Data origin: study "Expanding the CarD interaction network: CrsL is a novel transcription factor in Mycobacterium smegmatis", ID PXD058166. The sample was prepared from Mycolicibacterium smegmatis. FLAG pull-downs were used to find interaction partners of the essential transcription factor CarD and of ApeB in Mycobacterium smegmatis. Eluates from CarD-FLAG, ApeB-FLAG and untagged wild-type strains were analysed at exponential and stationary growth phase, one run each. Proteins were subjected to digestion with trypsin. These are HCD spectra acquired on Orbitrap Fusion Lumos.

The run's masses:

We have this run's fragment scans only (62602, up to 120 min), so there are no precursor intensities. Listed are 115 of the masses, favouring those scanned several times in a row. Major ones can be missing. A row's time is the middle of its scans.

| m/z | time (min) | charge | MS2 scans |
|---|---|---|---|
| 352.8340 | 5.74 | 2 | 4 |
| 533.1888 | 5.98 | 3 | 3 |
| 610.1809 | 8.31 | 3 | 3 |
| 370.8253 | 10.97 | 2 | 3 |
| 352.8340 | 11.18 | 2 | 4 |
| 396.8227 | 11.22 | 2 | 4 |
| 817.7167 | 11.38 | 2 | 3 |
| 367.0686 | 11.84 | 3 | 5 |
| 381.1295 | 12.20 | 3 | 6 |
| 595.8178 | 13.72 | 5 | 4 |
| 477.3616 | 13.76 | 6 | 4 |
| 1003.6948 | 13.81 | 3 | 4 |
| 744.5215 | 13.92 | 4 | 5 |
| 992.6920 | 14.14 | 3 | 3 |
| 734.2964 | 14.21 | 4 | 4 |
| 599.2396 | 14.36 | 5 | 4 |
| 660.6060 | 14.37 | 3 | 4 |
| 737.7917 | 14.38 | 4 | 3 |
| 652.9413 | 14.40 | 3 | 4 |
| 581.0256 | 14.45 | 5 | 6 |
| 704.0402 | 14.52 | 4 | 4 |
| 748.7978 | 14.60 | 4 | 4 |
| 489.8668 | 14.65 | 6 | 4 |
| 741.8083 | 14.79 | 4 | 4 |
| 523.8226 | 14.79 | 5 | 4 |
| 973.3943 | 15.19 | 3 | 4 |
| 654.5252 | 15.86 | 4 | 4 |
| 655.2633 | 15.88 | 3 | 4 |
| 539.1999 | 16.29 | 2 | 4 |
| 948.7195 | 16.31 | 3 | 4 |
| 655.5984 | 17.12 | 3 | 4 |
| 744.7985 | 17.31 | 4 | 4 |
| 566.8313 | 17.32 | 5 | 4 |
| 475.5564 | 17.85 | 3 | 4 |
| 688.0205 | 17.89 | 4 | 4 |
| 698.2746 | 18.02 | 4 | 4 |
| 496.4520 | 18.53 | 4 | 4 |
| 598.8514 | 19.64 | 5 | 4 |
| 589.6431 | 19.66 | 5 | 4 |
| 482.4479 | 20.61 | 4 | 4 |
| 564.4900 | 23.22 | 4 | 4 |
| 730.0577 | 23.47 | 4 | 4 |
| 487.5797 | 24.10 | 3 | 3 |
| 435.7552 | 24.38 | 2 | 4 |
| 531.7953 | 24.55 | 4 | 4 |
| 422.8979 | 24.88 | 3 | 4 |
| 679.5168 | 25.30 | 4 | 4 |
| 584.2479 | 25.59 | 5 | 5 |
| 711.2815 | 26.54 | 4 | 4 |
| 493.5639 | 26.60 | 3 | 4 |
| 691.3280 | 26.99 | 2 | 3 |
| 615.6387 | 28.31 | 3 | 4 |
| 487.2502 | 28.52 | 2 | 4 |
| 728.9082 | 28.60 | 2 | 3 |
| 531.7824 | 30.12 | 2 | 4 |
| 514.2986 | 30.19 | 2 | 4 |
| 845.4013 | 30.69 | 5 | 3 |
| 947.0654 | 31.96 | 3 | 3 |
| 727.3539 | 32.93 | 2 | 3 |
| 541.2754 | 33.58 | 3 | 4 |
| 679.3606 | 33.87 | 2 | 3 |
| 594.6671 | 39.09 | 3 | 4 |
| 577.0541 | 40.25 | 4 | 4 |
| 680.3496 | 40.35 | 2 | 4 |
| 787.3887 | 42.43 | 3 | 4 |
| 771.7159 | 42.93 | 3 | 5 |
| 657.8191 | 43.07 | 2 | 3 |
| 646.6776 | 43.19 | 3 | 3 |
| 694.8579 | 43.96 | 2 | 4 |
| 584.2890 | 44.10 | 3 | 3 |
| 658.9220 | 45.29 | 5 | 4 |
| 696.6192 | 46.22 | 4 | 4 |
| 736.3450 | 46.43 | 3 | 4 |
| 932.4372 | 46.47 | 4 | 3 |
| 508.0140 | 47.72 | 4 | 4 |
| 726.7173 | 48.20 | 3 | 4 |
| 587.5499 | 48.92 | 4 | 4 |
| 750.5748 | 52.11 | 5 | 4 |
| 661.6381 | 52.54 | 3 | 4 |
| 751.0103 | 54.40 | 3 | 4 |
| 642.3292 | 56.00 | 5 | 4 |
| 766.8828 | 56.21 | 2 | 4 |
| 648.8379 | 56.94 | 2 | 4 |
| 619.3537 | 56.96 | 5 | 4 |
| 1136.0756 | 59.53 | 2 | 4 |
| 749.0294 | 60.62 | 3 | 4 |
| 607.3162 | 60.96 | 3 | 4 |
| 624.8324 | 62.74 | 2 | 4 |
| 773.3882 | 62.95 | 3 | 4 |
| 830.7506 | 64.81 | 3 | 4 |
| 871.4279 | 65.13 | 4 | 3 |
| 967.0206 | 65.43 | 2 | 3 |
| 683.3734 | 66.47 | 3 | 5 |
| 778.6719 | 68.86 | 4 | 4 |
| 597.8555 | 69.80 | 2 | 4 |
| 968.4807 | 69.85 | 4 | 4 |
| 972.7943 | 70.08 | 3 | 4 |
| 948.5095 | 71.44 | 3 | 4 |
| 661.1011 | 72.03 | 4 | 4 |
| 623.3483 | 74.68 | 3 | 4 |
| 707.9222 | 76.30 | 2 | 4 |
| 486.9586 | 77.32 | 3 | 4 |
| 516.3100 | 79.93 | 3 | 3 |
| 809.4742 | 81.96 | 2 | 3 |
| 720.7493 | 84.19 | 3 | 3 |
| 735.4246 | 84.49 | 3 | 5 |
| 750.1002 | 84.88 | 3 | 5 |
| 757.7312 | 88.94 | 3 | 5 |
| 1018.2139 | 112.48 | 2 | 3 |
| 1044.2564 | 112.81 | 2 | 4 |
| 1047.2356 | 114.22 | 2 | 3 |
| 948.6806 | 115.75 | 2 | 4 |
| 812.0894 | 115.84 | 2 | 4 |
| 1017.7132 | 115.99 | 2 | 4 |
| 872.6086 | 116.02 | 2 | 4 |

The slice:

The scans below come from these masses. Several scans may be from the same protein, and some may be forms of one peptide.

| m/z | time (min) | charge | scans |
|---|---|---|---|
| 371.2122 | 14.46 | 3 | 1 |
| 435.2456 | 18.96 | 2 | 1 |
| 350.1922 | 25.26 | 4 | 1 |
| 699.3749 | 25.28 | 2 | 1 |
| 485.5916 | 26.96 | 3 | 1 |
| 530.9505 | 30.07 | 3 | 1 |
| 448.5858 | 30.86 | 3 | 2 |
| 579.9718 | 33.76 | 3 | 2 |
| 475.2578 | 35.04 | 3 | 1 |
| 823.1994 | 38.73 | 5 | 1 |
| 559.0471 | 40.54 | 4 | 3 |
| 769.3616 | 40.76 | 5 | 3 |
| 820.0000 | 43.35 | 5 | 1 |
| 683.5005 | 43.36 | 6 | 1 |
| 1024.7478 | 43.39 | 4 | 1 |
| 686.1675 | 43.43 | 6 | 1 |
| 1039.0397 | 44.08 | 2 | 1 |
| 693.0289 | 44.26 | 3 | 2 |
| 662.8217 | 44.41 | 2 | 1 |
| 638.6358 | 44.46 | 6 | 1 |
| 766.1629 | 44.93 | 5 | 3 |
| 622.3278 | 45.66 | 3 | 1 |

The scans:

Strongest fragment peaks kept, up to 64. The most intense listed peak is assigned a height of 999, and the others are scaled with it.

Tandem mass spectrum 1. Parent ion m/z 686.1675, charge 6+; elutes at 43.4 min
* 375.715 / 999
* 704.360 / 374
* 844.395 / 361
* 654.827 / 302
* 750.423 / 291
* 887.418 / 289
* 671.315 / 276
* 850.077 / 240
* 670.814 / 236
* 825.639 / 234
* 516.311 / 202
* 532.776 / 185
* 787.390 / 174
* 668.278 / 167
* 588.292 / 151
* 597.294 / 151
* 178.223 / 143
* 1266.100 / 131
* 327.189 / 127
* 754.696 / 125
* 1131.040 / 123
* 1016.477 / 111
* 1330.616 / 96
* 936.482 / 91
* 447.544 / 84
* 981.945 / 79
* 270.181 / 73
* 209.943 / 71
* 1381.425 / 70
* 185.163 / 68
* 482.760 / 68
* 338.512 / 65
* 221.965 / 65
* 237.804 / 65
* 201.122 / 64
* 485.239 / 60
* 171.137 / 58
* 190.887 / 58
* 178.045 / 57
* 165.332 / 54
Best candidate: LRVITHEDGTEGVLSDGDHVEVGDQLM[+15.9949]EGAADPHEVLR
Estimated confidence: 0.90
Assignments: [(516.311, "y4"), (327.189, "y5^2"), (750.423, "y6"), (375.715, "y6^2"), (936.482, "y8"), (532.776, "y10^2"), (597.294, "y11^2"), (670.814, "y12^2"), (447.544, "y12^3"), (485.239, "y13^3"), (482.760, "b8^2"), (654.827, "b12^2"), (704.360, "b13^2"), (1016.477, "b19^2"), (1266.100, "b24^2"), (844.395, "b24^3"), (588.292, "y11-18^2"), (201.122, "int LS"), (270.181, "int GVL"), (671.315, "y12^2+i")]

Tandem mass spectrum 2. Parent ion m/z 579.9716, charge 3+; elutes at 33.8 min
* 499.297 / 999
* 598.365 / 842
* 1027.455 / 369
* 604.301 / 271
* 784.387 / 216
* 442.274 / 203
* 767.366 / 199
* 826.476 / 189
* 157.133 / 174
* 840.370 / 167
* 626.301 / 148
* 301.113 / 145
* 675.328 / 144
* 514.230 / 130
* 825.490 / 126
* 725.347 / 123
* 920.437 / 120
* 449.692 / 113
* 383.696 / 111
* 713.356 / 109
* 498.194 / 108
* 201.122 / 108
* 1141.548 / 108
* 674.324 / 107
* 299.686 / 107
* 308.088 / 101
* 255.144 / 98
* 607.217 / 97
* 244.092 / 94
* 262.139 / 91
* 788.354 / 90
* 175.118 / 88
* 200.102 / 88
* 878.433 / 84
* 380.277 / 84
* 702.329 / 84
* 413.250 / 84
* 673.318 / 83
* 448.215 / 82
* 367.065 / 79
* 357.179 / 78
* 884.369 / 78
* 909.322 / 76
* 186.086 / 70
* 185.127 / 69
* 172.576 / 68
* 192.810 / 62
Best candidate: FHQGGVTGGADIVGGLPR
Estimated confidence: 0.90
Assignments: [(175.118, "y1"), (442.274, "y4"), (499.297, "y5"), (598.365, "y6"), (299.686, "y6^2"), (826.476, "y8"), (626.301, "b6"), (1027.455, "b11"), (514.230, "b11^2"), (255.144, "y2-17"), (186.086, "int QG"), (201.122, "int VT"), (244.092, "int GAD"), (301.113, "int GGAD")]

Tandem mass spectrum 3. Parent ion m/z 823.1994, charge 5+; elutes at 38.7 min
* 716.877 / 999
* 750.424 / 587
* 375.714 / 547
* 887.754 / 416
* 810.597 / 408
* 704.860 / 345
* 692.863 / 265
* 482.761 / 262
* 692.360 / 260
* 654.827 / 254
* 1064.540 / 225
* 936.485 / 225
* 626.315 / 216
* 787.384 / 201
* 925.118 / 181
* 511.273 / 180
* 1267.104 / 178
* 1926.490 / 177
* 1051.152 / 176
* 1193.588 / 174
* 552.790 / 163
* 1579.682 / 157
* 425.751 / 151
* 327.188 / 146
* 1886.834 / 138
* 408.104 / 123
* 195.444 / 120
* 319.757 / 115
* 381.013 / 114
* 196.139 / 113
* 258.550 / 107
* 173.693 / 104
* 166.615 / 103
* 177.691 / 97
The same neutral mass as scan 1, at another charge, but 5 min earlier. Shared peaks include that scan's b8^2, b12^2, y5^2, y6, y6^2 and y8.
Best candidate: LRVITHEDGTEGVLSDGDHVEVGDQLM[+15.9949]EGAADPHEVLR
Estimated confidence: 0.60
Assignments: [(327.188, "y5^2"), (750.424, "y6"), (375.714, "y6^2"), (936.485, "y8"), (1064.540, "y10"), (1193.588, "y11"), (482.761, "b8^2"), (511.273, "b9^2"), (626.315, "b11^2"), (654.827, "b12^2"), (552.790, "b10-18^2")]

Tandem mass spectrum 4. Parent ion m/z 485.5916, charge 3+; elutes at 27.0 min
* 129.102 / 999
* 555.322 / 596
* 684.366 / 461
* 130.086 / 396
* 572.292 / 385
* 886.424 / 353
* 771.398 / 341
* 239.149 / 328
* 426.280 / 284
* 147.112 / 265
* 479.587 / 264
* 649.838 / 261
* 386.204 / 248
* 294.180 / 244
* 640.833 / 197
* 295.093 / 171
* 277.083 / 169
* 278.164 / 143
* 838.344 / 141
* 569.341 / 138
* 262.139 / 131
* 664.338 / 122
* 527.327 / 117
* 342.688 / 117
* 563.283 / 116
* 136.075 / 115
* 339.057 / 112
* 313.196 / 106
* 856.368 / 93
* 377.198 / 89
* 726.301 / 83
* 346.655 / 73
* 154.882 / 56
Best candidate: [+57.0215]-VRLEESDKFFK
Estimated confidence: 0.90
Assignments: [(147.112, "y1"), (294.180, "y2"), (569.341, "y4"), (649.838, "y10^2"), (313.196, "b2"), (426.280, "b3"), (555.322, "b4"), (278.164, "b4^2"), (684.366, "b5"), (342.688, "b5^2"), (771.398, "b6"), (386.204, "b6^2"), (886.424, "b7"), (130.086, "y1-17"), (640.833, "y10-18^2"), (377.198, "b6-18^2"), (572.292, "b9-18^2"), (129.102, "a1"), (527.327, "a4"), (479.587, "precursor-18^3")]

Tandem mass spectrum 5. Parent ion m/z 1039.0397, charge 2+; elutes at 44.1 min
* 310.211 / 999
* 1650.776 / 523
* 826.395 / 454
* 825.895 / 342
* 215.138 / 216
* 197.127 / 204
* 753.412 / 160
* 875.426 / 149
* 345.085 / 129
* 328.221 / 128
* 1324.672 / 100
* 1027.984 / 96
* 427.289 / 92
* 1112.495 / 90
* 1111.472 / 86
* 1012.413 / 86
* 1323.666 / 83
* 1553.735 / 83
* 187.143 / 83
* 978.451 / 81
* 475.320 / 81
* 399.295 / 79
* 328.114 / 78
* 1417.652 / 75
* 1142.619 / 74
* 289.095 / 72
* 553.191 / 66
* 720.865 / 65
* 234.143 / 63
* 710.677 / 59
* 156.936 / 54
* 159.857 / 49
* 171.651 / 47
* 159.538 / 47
Best candidate: ITIVPDDGGEEVVYDKLSK
Estimated confidence: 0.90
Assignments: [(234.143, "y2"), (475.320, "y4"), (753.412, "y6"), (1323.666, "y12"), (1553.735, "y14"), (1650.776, "y15"), (825.895, "y15^2"), (875.426, "y16^2"), (215.138, "b2"), (328.221, "b3"), (427.289, "b4"), (1324.672, "b13"), (197.127, "b2-18"), (310.211, "b3-18"), (187.143, "a2"), (399.295, "a4"), (328.114, "int PDD"), (826.395, "y15^2+i")]

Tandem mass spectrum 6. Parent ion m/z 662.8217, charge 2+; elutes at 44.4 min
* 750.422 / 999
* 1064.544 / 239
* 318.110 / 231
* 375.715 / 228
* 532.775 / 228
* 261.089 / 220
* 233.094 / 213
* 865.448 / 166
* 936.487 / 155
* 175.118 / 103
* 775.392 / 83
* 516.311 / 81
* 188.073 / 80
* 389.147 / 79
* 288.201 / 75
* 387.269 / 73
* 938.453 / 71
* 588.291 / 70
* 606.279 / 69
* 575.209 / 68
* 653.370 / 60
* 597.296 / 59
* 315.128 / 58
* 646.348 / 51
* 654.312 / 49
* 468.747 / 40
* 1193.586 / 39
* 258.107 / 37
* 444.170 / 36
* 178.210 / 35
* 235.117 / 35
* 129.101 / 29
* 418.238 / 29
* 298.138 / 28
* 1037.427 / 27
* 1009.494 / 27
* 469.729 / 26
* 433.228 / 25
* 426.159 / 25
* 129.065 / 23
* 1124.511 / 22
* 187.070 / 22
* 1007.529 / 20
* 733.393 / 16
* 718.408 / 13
Relative to scan 1, this peptide measures about 2787.33 Da lighter. Recurring here: that scan's y4, y6, y6^2, y8, y10^2 and y11^2.
Best candidate: MEGAADPHEVLR
Estimated confidence: 0.99
Assignments: [(175.118, "y1"), (288.201, "y2"), (387.269, "y3"), (516.311, "y4"), (653.370, "y5"), (750.422, "y6"), (375.715, "y6^2"), (865.448, "y7"), (433.228, "y7^2"), (936.487, "y8"), (468.747, "y8^2"), (1007.529, "y9"), (1064.544, "y10"), (532.775, "y10^2"), (1193.586, "y11"), (597.296, "y11^2"), (261.089, "b2"), (318.110, "b3"), (389.147, "b4"), (575.209, "b6"), (1037.427, "b10"), (733.393, "y6-17"), (588.291, "y11-18^2"), (233.094, "a2"), (129.065, "int GA"), (187.070, "int EG"), (235.117, "int PH"), (258.107, "int EGA"), (315.128, "int GAAD")]

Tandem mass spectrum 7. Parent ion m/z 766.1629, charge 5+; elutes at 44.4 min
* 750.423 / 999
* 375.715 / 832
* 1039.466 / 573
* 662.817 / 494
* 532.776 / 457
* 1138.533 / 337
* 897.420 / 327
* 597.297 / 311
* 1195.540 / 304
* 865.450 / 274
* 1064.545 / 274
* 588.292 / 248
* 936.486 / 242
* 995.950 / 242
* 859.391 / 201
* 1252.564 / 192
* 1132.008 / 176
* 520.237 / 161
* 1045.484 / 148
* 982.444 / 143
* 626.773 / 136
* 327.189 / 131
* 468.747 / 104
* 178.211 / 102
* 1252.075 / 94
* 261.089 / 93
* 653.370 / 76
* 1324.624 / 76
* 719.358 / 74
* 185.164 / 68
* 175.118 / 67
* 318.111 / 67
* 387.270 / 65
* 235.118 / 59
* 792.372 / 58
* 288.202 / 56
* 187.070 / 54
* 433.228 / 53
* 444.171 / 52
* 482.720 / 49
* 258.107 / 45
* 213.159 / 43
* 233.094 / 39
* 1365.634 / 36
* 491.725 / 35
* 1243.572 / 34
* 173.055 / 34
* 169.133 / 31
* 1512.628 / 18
Compared with scan 6, this peptide measures about 2502.15 Da heavier. Recurring here: scan 6's y6^2, y7, y7^2, y8, y8^2, y10, y10^2 and y11^2.
Best candidate: VITHEDGTEGVLSDGDHVEVGDQLMEGAADPHEVLR
Estimated confidence: 0.99
Assignments: [(175.118, "y1"), (288.202, "y2"), (387.270, "y3"), (653.370, "y5"), (327.189, "y5^2"), (750.423, "y6"), (375.715, "y6^2"), (865.450, "y7"), (433.228, "y7^2"), (936.486, "y8"), (468.747, "y8^2"), (1064.545, "y10"), (532.776, "y10^2"), (597.297, "y11^2"), (1324.624, "y12"), (662.817, "y12^2"), (719.358, "y13^2"), (859.391, "y24^3"), (213.159, "b2"), (982.444, "b9"), (491.725, "b9^2"), (1039.466, "b10"), (520.237, "b10^2"), (1138.533, "b11"), (995.950, "b19^2"), (1045.484, "b20^2"), (1195.540, "b23^2"), (1252.075, "b24^2"), (588.292, "y11-18^2"), (482.720, "b9-18^2"), (1243.572, "b24-17^2"), (185.164, "a2"), (173.055, "int DG"), (187.070, "int EG"), (233.094, "int ME-28"), (235.118, "int PH"), (258.107, "int EGA"), (261.089, "int ME"), (318.111, "int MEG")]

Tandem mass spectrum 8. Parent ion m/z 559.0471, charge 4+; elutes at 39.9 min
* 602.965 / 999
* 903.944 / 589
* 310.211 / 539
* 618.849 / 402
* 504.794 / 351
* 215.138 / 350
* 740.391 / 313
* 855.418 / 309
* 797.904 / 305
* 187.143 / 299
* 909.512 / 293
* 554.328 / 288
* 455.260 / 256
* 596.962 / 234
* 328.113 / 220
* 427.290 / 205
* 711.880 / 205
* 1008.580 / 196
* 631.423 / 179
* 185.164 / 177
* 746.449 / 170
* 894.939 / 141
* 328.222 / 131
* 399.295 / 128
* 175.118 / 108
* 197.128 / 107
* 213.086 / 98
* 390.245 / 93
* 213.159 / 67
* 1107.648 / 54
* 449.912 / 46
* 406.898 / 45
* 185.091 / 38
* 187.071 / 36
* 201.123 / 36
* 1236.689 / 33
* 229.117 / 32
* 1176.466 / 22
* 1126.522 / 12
Relative to scan 5, this peptide measures about 156.09 Da heavier. Shared peaks include that scan's b2, b3 and b4. Moved by the same mass, divided by the ion's charge: that scan's y2 to 390.245 (y3 here), y4 to 631.423 (y5 here), y6 to 909.512 (y7 here), y15^2 to 903.944 (y16^2 here).
Best candidate: ITIVPDDGGEEVVYDKLSKR
Estimated confidence: 0.99
Assignments: [(175.118, "y1"), (390.245, "y3"), (631.423, "y5"), (746.449, "y6"), (909.512, "y7"), (455.260, "y7^2"), (1008.580, "y8"), (504.794, "y8^2"), (1107.648, "y9"), (554.328, "y9^2"), (1236.689, "y10"), (618.849, "y10^2"), (711.880, "y12^2"), (740.391, "y13^2"), (797.904, "y14^2"), (855.418, "y15^2"), (903.944, "y16^2"), (602.965, "y16^3"), (215.138, "b2"), (328.222, "b3"), (427.290, "b4"), (1126.522, "b11"), (894.939, "y16-18^2"), (197.128, "b2-18"), (310.211, "b3-18"), (187.143, "a2"), (399.295, "a4"), (185.091, "int PD-28"), (185.164, "int IV-28"), (187.071, "int GE"), (201.123, "int LS"), (213.086, "int PD"), (213.159, "int IV"), (229.117, "int EV"), (328.113, "int PDD")]

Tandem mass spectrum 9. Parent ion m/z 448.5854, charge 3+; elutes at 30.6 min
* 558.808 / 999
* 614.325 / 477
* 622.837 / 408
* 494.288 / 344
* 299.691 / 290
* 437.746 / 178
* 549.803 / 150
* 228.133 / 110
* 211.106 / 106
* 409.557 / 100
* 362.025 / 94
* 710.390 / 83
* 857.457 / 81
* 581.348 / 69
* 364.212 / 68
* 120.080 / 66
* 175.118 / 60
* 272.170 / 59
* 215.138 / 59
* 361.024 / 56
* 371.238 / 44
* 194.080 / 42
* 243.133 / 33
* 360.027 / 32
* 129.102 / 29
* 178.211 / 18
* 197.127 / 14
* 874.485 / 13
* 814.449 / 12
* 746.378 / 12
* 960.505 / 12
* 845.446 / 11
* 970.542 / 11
Best candidate: VQELFEARVPR
Estimated confidence: 0.99
Assignments: [(175.118, "y1"), (272.170, "y2"), (371.238, "y3"), (299.691, "y5^2"), (364.212, "y6^2"), (874.485, "y7"), (437.746, "y7^2"), (494.288, "y8^2"), (558.808, "y9^2"), (622.837, "y10^2"), (228.133, "b2"), (581.348, "y5-17"), (710.390, "y6-17"), (857.457, "y7-17"), (970.542, "y8-17"), (549.803, "y9-18^2"), (614.325, "y10-17^2"), (211.106, "b2-17"), (197.127, "int VP"), (215.138, "int EL-28"), (243.133, "int EL"), (120.080, "immonium F")]

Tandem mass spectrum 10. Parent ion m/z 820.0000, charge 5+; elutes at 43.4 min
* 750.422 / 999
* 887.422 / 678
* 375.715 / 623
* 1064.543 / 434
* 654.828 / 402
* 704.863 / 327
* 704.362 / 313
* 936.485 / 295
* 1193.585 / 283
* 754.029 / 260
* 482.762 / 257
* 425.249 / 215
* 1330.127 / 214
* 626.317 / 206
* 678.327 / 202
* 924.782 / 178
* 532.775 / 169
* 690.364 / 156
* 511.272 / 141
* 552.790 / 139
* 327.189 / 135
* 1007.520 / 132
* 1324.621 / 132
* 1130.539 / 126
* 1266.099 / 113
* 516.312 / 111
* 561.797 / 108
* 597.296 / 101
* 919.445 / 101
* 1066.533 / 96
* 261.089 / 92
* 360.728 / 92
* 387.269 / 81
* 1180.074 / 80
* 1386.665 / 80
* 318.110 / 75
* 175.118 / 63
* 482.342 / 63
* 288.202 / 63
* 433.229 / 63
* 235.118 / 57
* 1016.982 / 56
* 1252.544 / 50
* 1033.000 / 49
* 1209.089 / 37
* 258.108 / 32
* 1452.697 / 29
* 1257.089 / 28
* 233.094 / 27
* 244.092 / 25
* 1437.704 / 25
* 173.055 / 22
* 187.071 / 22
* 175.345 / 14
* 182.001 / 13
Relative to scan 1, the neutral mass is about 16.00 Da lighter. Recurring here: scan 1's b24^2, y4, y5^2, y6, y6^2, y8, y10^2 and y11^2.
Best candidate: LRVITHEDGTEGVLSDGDHVEVGDQLMEGAADPHEVLR
Estimated confidence: 0.99
Assignments: [(175.118, "y1"), (288.202, "y2"), (387.269, "y3"), (516.312, "y4"), (327.189, "y5^2"), (750.422, "y6"), (375.715, "y6^2"), (433.229, "y7^2"), (936.485, "y8"), (1007.520, "y9"), (1064.543, "y10"), (532.775, "y10^2"), (1193.585, "y11"), (597.296, "y11^2"), (1324.621, "y12"), (1437.704, "y13"), (1033.000, "y19^2"), (482.342, "b4"), (360.728, "b6^2"), (425.249, "b7^2"), (482.762, "b8^2"), (511.272, "b9^2"), (561.797, "b10^2"), (626.317, "b11^2"), (654.828, "b12^2"), (704.362, "b13^2"), (1130.539, "b21^2"), (754.029, "b21^3"), (1180.074, "b22^2"), (1266.099, "b24^2"), (1330.127, "b25^2"), (1386.665, "b26^2"), (924.782, "b26^3"), (552.790, "b10-18^2"), (1257.089, "b24-18^2"), (173.055, "int DG"), (187.071, "int EG"), (233.094, "int ME-28"), (235.118, "int PH"), (244.092, "int DQ"), (258.108, "int EGA"), (261.089, "int ME"), (318.110, "int MEG"), (704.863, "b13^2+i")]

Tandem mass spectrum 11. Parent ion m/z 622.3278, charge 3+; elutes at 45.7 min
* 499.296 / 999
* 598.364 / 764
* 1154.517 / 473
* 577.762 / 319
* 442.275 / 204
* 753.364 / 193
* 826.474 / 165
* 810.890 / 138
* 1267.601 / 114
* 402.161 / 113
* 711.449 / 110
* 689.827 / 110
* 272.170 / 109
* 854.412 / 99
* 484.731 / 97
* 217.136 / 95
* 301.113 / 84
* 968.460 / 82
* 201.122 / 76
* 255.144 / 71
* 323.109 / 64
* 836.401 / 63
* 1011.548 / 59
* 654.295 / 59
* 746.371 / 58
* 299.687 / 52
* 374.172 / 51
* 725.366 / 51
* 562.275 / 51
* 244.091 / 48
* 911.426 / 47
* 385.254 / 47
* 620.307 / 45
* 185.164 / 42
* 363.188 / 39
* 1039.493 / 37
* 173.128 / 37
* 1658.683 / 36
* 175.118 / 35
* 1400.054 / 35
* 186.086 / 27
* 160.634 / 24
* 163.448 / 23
Compared with scan 2, the neutral mass is about 127.07 Da heavier. Shared peaks include that scan's y1, y4, y5, y6, y6^2 and y8. Shifted by that mass, divided by the ion's charge: that scan's b6 to 753.364 (b7 here), b11 to 1154.517 (b12 here), b11^2 to 577.762 (b12^2 here).
Best candidate: [+26.0157]-TFHQGGVTGGADIVGGLPR
Estimated confidence: 0.70
Assignments: [(175.118, "y1"), (272.170, "y2"), (385.254, "y3"), (442.275, "y4"), (499.296, "y5"), (598.364, "y6"), (299.687, "y6^2"), (711.449, "y7"), (826.474, "y8"), (1011.548, "y11"), (654.295, "b6"), (753.364, "b7"), (854.412, "b8"), (911.426, "b9"), (968.460, "b10"), (484.731, "b10^2"), (1039.493, "b11"), (1154.517, "b12"), (577.762, "b12^2"), (1267.601, "b13"), (255.144, "y2-17"), (836.401, "b8-18"), (725.366, "a7"), (173.128, "int VT-28"), (186.086, "int QG"), (201.122, "int VT"), (244.091, "int GAD"), (301.113, "int GGAD")]

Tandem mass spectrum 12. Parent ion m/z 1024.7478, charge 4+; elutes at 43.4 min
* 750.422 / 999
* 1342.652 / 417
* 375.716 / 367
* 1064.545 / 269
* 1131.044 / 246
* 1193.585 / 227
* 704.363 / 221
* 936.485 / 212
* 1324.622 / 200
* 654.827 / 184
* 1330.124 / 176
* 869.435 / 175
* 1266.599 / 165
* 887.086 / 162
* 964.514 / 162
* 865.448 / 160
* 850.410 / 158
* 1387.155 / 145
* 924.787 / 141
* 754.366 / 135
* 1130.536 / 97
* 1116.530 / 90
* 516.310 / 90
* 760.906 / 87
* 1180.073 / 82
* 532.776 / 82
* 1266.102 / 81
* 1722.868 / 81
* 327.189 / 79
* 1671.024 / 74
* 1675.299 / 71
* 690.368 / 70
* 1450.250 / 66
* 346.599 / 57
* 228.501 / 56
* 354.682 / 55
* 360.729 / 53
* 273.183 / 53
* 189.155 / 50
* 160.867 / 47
The same neutral mass as scan 10, in a different charge state and at about the same time. Recurring here: that scan's y5^2, y6, y6^2, y8, y10, y10^2, y11 and y12.
Best candidate: LRVITHEDGTEGVLSDGDHVEVGDQLMEGAADPHEVLR
Estimated confidence: 0.90
Assignments: [(516.310, "y4"), (327.189, "y5^2"), (750.422, "y6"), (375.716, "y6^2"), (865.448, "y7"), (936.485, "y8"), (1064.545, "y10"), (532.776, "y10^2"), (1193.585, "y11"), (1324.622, "y12"), (360.729, "b6^2"), (964.514, "b8"), (654.827, "b12^2"), (704.363, "b13^2"), (760.906, "b14^2"), (1722.868, "b16"), (1130.536, "b21^2"), (1180.073, "b22^2"), (1266.102, "b24^2"), (1330.124, "b25^2"), (887.086, "b25^3"), (924.787, "b26^3"), (1131.044, "b21^2+i"), (1266.599, "b24^2+i")]

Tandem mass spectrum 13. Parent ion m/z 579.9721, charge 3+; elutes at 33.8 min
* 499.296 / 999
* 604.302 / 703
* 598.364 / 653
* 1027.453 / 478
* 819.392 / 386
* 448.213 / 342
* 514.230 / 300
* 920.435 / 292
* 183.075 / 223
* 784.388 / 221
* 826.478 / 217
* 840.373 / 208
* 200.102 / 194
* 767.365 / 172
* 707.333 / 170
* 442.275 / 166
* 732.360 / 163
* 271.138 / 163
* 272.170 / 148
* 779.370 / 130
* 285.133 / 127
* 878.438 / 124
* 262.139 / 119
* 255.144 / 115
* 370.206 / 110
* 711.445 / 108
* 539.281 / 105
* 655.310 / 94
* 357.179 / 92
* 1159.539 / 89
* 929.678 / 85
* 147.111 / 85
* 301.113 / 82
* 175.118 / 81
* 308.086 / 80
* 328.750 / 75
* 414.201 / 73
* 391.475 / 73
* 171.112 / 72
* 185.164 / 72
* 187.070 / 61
The same precursor as scan 2 and at about the same time. Recurring here: scan 2's b11, b11^2, y1, y4, y5, y6 and y8.
Best candidate: FHQGGVTGGADIVGGLPR
Estimated confidence: 0.99
Assignments: [(175.118, "y1"), (272.170, "y2"), (442.275, "y4"), (499.296, "y5"), (598.364, "y6"), (711.445, "y7"), (826.478, "y8"), (285.133, "b2"), (1027.453, "b11"), (514.230, "b11^2"), (255.144, "y2-17"), (171.112, "int GL"), (187.070, "int AD"), (301.113, "int GGAD")]

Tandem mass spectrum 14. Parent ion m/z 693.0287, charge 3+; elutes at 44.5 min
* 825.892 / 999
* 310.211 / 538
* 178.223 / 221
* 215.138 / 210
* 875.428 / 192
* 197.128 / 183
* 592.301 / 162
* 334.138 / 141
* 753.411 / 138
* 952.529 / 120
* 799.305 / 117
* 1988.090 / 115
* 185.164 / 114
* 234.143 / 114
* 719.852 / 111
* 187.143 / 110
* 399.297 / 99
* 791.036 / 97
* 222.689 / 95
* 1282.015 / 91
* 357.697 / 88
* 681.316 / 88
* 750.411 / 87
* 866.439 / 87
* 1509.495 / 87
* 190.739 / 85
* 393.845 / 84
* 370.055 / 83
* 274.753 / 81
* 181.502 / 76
Same neutral mass as scan 5, at another charge and at about the same time. The peaks in common include that scan's b2, y2, y6, y15^2 and y16^2.
Best candidate: ITIVPDDGGEEVVYDKLSK
Estimated confidence: 0.90
Assignments: [(234.143, "y2"), (753.411, "y6"), (719.852, "y13^2"), (825.892, "y15^2"), (875.428, "y16^2"), (215.138, "b2"), (197.128, "b2-18"), (310.211, "b3-18"), (187.143, "a2")]

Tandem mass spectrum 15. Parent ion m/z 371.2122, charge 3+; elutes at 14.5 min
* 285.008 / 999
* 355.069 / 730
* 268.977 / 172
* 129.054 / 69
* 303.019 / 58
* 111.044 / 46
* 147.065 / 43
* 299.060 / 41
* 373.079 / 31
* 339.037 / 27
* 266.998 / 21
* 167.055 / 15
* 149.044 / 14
Best candidate: NKAPIADVAGR
Estimated confidence: 0.60
Assignments: nothing assigned

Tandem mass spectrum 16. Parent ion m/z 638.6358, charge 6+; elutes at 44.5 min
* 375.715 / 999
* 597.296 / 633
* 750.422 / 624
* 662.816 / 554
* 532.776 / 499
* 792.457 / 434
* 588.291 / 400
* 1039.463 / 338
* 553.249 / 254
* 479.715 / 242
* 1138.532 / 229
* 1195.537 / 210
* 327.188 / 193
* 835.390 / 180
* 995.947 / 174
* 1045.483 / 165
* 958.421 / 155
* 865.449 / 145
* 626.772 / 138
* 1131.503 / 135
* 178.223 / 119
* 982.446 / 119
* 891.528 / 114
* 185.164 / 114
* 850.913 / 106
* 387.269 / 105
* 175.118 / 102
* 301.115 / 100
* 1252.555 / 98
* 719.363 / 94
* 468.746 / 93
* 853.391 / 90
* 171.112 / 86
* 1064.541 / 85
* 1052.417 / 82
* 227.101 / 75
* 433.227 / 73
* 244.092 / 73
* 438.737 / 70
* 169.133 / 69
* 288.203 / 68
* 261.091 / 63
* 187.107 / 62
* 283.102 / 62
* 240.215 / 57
The same neutral mass as scan 7, at another charge and at about the same time. The peaks in common include scan 7's y7, y7^2, y8^2, y10, y10^2, y11^2, y12^2 and y13^2.
Best candidate: VITHEDGTEGVLSDGDHVEVGDQLMEGAADPHEVLR
Estimated confidence: 0.99
Assignments: [(175.118, "y1"), (288.203, "y2"), (387.269, "y3"), (327.188, "y5^2"), (750.422, "y6"), (375.715, "y6^2"), (865.449, "y7"), (433.227, "y7^2"), (468.746, "y8^2"), (1064.541, "y10"), (532.776, "y10^2"), (597.296, "y11^2"), (662.816, "y12^2"), (719.363, "y13^2"), (982.446, "b9"), (1039.463, "b10"), (1138.532, "b11"), (995.947, "b19^2"), (1045.483, "b20^2"), (1131.503, "b22^2"), (1195.537, "b23^2"), (588.291, "y11-18^2"), (835.390, "b8-18"), (185.164, "a2"), (244.092, "int DQ"), (261.091, "int ME"), (301.115, "int GDQ")]

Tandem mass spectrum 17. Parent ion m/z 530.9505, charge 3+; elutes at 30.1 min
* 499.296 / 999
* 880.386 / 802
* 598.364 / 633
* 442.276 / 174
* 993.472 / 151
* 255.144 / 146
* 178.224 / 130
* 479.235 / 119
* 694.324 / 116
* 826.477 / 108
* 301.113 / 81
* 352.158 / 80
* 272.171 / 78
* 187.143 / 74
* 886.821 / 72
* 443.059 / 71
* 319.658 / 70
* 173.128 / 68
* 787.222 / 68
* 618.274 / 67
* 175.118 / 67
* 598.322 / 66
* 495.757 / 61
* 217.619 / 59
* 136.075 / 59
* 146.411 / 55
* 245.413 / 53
Against scan 2, this peptide measures about 147.06 Da lighter. Shared peaks include that scan's y1, y4, y5, y6 and y8. Shifted by that mass: scan 2's b6 to 479.235 (b5 here), b11 to 880.386 (b10 here).
Best candidate: HQGGVTGGADIVGGLPR
Estimated confidence: 0.99
Assignments: [(175.118, "y1"), (272.171, "y2"), (442.276, "y4"), (499.296, "y5"), (598.364, "y6"), (826.477, "y8"), (479.235, "b5"), (694.324, "b8"), (880.386, "b10"), (993.472, "b11"), (255.144, "y2-17"), (301.113, "int GGAD")]

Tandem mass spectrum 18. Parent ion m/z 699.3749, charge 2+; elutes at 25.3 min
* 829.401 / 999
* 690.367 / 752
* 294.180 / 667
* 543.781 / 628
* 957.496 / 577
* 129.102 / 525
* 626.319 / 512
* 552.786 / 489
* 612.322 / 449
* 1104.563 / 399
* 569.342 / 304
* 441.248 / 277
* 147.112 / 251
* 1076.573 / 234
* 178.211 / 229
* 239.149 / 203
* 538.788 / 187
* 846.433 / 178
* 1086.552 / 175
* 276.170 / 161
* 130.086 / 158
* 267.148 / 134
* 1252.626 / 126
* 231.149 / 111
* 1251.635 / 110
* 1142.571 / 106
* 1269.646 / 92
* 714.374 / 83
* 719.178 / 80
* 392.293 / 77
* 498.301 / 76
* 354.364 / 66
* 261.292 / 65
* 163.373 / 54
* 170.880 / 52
Against scan 4, this peptide measures about 57.02 Da lighter. Recurring here: scan 4's y1, y2 and y4. Shifted by that mass: scan 4's b4 to 498.301, b6 to 714.374, b7 to 829.401.
Best candidate: VRLEESDKFFK
Estimated confidence: 0.99
Assignments: [(147.112, "y1"), (294.180, "y2"), (441.248, "y3"), (569.342, "y4"), (1142.571, "y9"), (498.301, "b4"), (714.374, "b6"), (829.401, "b7"), (957.496, "b8"), (1104.563, "b9"), (552.786, "b9^2"), (1251.635, "b10"), (626.319, "b10^2"), (129.102, "y1-18"), (130.086, "y1-17"), (276.170, "y2-18"), (239.149, "b2-17"), (1086.552, "b9-18"), (543.781, "b9-18^2"), (1076.573, "a9"), (690.367, "precursor-18^2")]

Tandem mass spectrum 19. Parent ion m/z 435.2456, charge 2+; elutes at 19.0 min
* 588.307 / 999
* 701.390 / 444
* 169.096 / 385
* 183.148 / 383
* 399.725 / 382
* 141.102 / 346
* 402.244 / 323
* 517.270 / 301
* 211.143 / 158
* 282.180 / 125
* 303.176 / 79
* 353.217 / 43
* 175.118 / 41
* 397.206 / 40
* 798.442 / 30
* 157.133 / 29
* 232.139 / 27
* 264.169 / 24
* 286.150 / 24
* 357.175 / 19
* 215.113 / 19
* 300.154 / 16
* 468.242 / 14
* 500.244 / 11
Best candidate: APIADVAGR
Estimated confidence: 0.99
Assignments: [(175.118, "y1"), (232.139, "y2"), (303.176, "y3"), (402.244, "y4"), (517.270, "y5"), (588.307, "y6"), (701.390, "y7"), (798.442, "y8"), (399.725, "y8^2"), (169.096, "b2"), (282.180, "b3"), (353.217, "b4"), (468.242, "b5"), (215.113, "y2-17"), (286.150, "y3-17"), (500.244, "y5-17"), (264.169, "b3-18"), (141.102, "a2"), (183.148, "int PI-28"), (211.143, "int PI"), (300.154, "int IAD"), (357.175, "int ADVA"), (397.206, "int PIAD")]

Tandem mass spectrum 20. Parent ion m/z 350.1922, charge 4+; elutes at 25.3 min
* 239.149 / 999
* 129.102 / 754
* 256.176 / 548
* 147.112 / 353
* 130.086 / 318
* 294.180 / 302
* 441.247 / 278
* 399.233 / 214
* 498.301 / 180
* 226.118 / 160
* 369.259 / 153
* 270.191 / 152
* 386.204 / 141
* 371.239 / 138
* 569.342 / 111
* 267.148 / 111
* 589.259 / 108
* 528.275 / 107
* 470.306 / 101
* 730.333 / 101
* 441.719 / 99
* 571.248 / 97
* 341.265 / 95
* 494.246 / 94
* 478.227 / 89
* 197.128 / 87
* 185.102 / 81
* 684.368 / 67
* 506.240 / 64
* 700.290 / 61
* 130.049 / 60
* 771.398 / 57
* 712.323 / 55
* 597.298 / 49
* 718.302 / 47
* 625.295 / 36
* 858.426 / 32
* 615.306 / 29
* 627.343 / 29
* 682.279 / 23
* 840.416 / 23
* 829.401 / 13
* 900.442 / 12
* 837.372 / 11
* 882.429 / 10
The same neutral mass as scan 18, at another charge and at about the same time. Recurring here: scan 18's b4, b7, y1, y2, y3 and y4.
Best candidate: VRLEESDKFFK
Estimated confidence: 0.99
Assignments: [(147.112, "y1"), (294.180, "y2"), (441.247, "y3"), (569.342, "y4"), (684.368, "y5"), (771.398, "y6"), (386.204, "y6^2"), (900.442, "y7"), (256.176, "b2"), (369.259, "b3"), (498.301, "b4"), (627.343, "b5"), (829.401, "b7"), (129.102, "y1-18"), (130.086, "y1-17"), (882.429, "y7-18"), (441.719, "y7-18^2"), (506.240, "y8-18^2"), (239.149, "b2-17"), (341.265, "a3"), (470.306, "a4"), (270.191, "int RL"), (399.233, "int RLE"), (478.227, "int SDKF"), (528.275, "int RLEE")]

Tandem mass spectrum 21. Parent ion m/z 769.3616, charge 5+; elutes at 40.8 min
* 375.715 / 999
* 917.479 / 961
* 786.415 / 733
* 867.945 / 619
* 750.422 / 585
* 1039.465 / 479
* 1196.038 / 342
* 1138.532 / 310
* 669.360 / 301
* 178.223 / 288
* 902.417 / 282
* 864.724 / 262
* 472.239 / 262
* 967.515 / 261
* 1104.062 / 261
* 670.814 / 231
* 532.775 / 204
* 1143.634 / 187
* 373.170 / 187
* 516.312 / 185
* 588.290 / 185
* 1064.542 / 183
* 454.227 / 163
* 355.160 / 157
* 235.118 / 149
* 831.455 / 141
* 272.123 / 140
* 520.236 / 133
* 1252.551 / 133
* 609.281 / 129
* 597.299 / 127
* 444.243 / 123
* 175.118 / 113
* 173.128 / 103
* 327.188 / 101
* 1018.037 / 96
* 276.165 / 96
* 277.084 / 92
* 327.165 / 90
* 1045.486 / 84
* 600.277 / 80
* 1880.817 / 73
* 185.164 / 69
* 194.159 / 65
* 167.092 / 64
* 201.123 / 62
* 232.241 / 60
Against scan 7, this peptide measures about 15.99 Da heavier. Shared peaks include scan 7's b20^2, y1, y5^2, y6, y6^2, y10, y10^2 and y11^2. Moved by the same mass, divided by the ion's charge: that scan's y12^2 to 670.814, y24^3 to 864.724.
Best candidate: VITHEDGTEGVLSDGDHVEVGDQLM[+15.9949]EGAADPHEVLR
Estimated confidence: 0.90
Assignments: [(175.118, "y1"), (516.312, "y4"), (327.188, "y5^2"), (750.422, "y6"), (375.715, "y6^2"), (1064.542, "y10"), (532.775, "y10^2"), (597.299, "y11^2"), (670.814, "y12^2"), (864.724, "y24^3"), (902.417, "y25^3"), (1039.465, "b10"), (520.236, "b10^2"), (1138.532, "b11"), (1045.486, "b20^2"), (588.290, "y11-18^2"), (185.164, "a2"), (173.128, "int LS-28"), (201.123, "int LS"), (235.118, "int PH"), (272.123, "int VGD"), (277.084, "int M[+15.9949]E"), (355.160, "int AADP"), (373.170, "int LSDG")]

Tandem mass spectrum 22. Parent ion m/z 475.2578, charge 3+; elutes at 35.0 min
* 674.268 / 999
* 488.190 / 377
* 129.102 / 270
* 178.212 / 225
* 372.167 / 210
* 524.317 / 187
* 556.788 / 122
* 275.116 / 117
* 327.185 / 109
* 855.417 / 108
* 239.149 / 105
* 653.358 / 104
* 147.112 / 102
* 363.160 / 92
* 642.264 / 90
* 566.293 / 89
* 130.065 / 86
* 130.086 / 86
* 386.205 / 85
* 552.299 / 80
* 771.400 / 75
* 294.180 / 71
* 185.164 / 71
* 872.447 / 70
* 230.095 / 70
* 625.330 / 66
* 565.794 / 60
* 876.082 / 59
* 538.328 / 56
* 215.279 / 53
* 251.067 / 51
Against scan 20, the neutral mass is about 26.01 Da heavier. Recurring here: scan 20's y1, y2, y6 and y6^2. Shifted by that mass: that scan's b4 to 524.317, b5 to 653.358, b7 to 855.417.
Best candidate: [+26.0157]-VRLEESDKFFK
Estimated confidence: 0.55
Assignments: [(147.112, "y1"), (294.180, "y2"), (771.400, "y6"), (386.205, "y6^2"), (524.317, "b4"), (653.358, "b5"), (327.185, "b5^2"), (855.417, "b7"), (565.794, "b9^2"), (129.102, "y1-18"), (130.086, "y1-17"), (556.788, "b9-18^2")]

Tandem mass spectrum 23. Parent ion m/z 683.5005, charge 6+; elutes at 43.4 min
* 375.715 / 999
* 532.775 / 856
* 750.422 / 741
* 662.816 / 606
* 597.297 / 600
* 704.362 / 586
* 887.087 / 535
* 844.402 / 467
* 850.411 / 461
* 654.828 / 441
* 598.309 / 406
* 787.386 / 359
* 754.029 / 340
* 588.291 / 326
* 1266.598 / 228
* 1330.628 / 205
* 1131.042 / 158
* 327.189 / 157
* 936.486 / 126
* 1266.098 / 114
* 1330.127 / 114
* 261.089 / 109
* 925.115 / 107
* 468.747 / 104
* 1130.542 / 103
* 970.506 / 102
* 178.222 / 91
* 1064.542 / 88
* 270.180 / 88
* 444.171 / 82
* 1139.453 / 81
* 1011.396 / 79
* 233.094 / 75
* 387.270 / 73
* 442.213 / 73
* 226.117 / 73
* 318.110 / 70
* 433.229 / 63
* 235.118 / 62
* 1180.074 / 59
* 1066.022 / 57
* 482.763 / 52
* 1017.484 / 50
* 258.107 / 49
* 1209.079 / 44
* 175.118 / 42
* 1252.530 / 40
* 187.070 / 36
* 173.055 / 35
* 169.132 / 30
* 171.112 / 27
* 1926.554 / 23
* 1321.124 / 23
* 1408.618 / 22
The same neutral mass as scan 12, at another charge and at about the same time. The peaks in common include scan 12's b25^2, b25^3, y5^2, y6, y6^2, y8, y10 and y10^2.
Best candidate: LRVITHEDGTEGVLSDGDHVEVGDQLMEGAADPHEVLR
Estimated confidence: 0.90
Assignments: [(175.118, "y1"), (387.270, "y3"), (327.189, "y5^2"), (750.422, "y6"), (375.715, "y6^2"), (433.229, "y7^2"), (936.486, "y8"), (468.747, "y8^2"), (1064.542, "y10"), (532.775, "y10^2"), (597.297, "y11^2"), (662.816, "y12^2"), (442.213, "y12^3"), (482.763, "b8^2"), (654.828, "b12^2"), (704.362, "b13^2"), (1066.022, "b20^2"), (1130.542, "b21^2"), (754.029, "b21^3"), (1180.074, "b22^2"), (1266.098, "b24^2"), (844.402, "b24^3"), (1330.127, "b25^2"), (887.087, "b25^3"), (588.291, "y11-18^2"), (1321.124, "b25-18^2"), (173.055, "int DG"), (187.070, "int EG"), (233.094, "int ME-28"), (235.118, "int PH"), (258.107, "int EGA"), (261.089, "int ME"), (270.180, "int GVL"), (318.110, "int MEG"), (1131.042, "b21^2+i"), (1266.598, "b24^2+i"), (1330.628, "b25^2+i")]

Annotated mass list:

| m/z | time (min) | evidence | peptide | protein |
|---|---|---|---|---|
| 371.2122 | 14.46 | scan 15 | NKAPIADVAGR (uncertain) | rpoC, if the peptide is right |
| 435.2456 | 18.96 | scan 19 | APIADVAGR | rpoC |
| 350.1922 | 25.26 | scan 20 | VRLEESDKFFK | rpoC |
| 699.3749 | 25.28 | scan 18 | VRLEESDKFFK | rpoC |
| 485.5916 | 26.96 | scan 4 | [+57.0215]-VRLEESDKFFK | rpoC |
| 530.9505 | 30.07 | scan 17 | HQGGVTGGADIVGGLPR | rpoC |
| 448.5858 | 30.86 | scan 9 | VQELFEARVPR | rpoC |
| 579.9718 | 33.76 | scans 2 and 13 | FHQGGVTGGADIVGGLPR | rpoC |
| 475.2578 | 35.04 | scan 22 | [+26.0157]-VRLEESDKFFK (uncertain) | rpoC, if the peptide is right |
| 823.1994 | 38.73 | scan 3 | LRVITHEDGTEGVLSDGDHVEVGDQLM[+15.9949]EGAADPHEVLR (uncertain) | rpoC, if the peptide is right |
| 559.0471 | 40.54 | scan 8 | ITIVPDDGGEEVVYDKLSKR | rpoC |
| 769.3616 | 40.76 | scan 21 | VITHEDGTEGVLSDGDHVEVGDQLM[+15.9949]EGAADPHEVLR | rpoC |
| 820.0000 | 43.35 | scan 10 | LRVITHEDGTEGVLSDGDHVEVGDQLMEGAADPHEVLR | rpoC |
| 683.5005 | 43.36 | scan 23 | LRVITHEDGTEGVLSDGDHVEVGDQLMEGAADPHEVLR | rpoC |
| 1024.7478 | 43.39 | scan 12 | LRVITHEDGTEGVLSDGDHVEVGDQLMEGAADPHEVLR | rpoC |
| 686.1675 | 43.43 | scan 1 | LRVITHEDGTEGVLSDGDHVEVGDQLM[+15.9949]EGAADPHEVLR | rpoC |
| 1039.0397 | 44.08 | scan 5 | ITIVPDDGGEEVVYDKLSK | rpoC |
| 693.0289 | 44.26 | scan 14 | ITIVPDDGGEEVVYDKLSK | rpoC |
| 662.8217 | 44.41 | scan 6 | MEGAADPHEVLR | rpoC |
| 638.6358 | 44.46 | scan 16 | VITHEDGTEGVLSDGDHVEVGDQLMEGAADPHEVLR | rpoC |
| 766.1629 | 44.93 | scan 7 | VITHEDGTEGVLSDGDHVEVGDQLMEGAADPHEVLR | rpoC |
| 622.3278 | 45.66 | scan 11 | [+26.0157]-TFHQGGVTGGADIVGGLPR (uncertain) | rpoC, if the peptide is right |

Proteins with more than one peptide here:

- Scans 1, 2, 4, 5, 6, 7, 8, 9, 10, 12, 13, 14, 16, 17, 18, 19, 20, 21 and 23: 10 peptides of DNA-directed RNA polymerase subunit beta' (rpoC, A0QS66). These scans cover residues 1014-1042, 1045-1084 and 1087-1124 of its 1317 residues. Scans 3, 11, 15 and 22 may belong here too.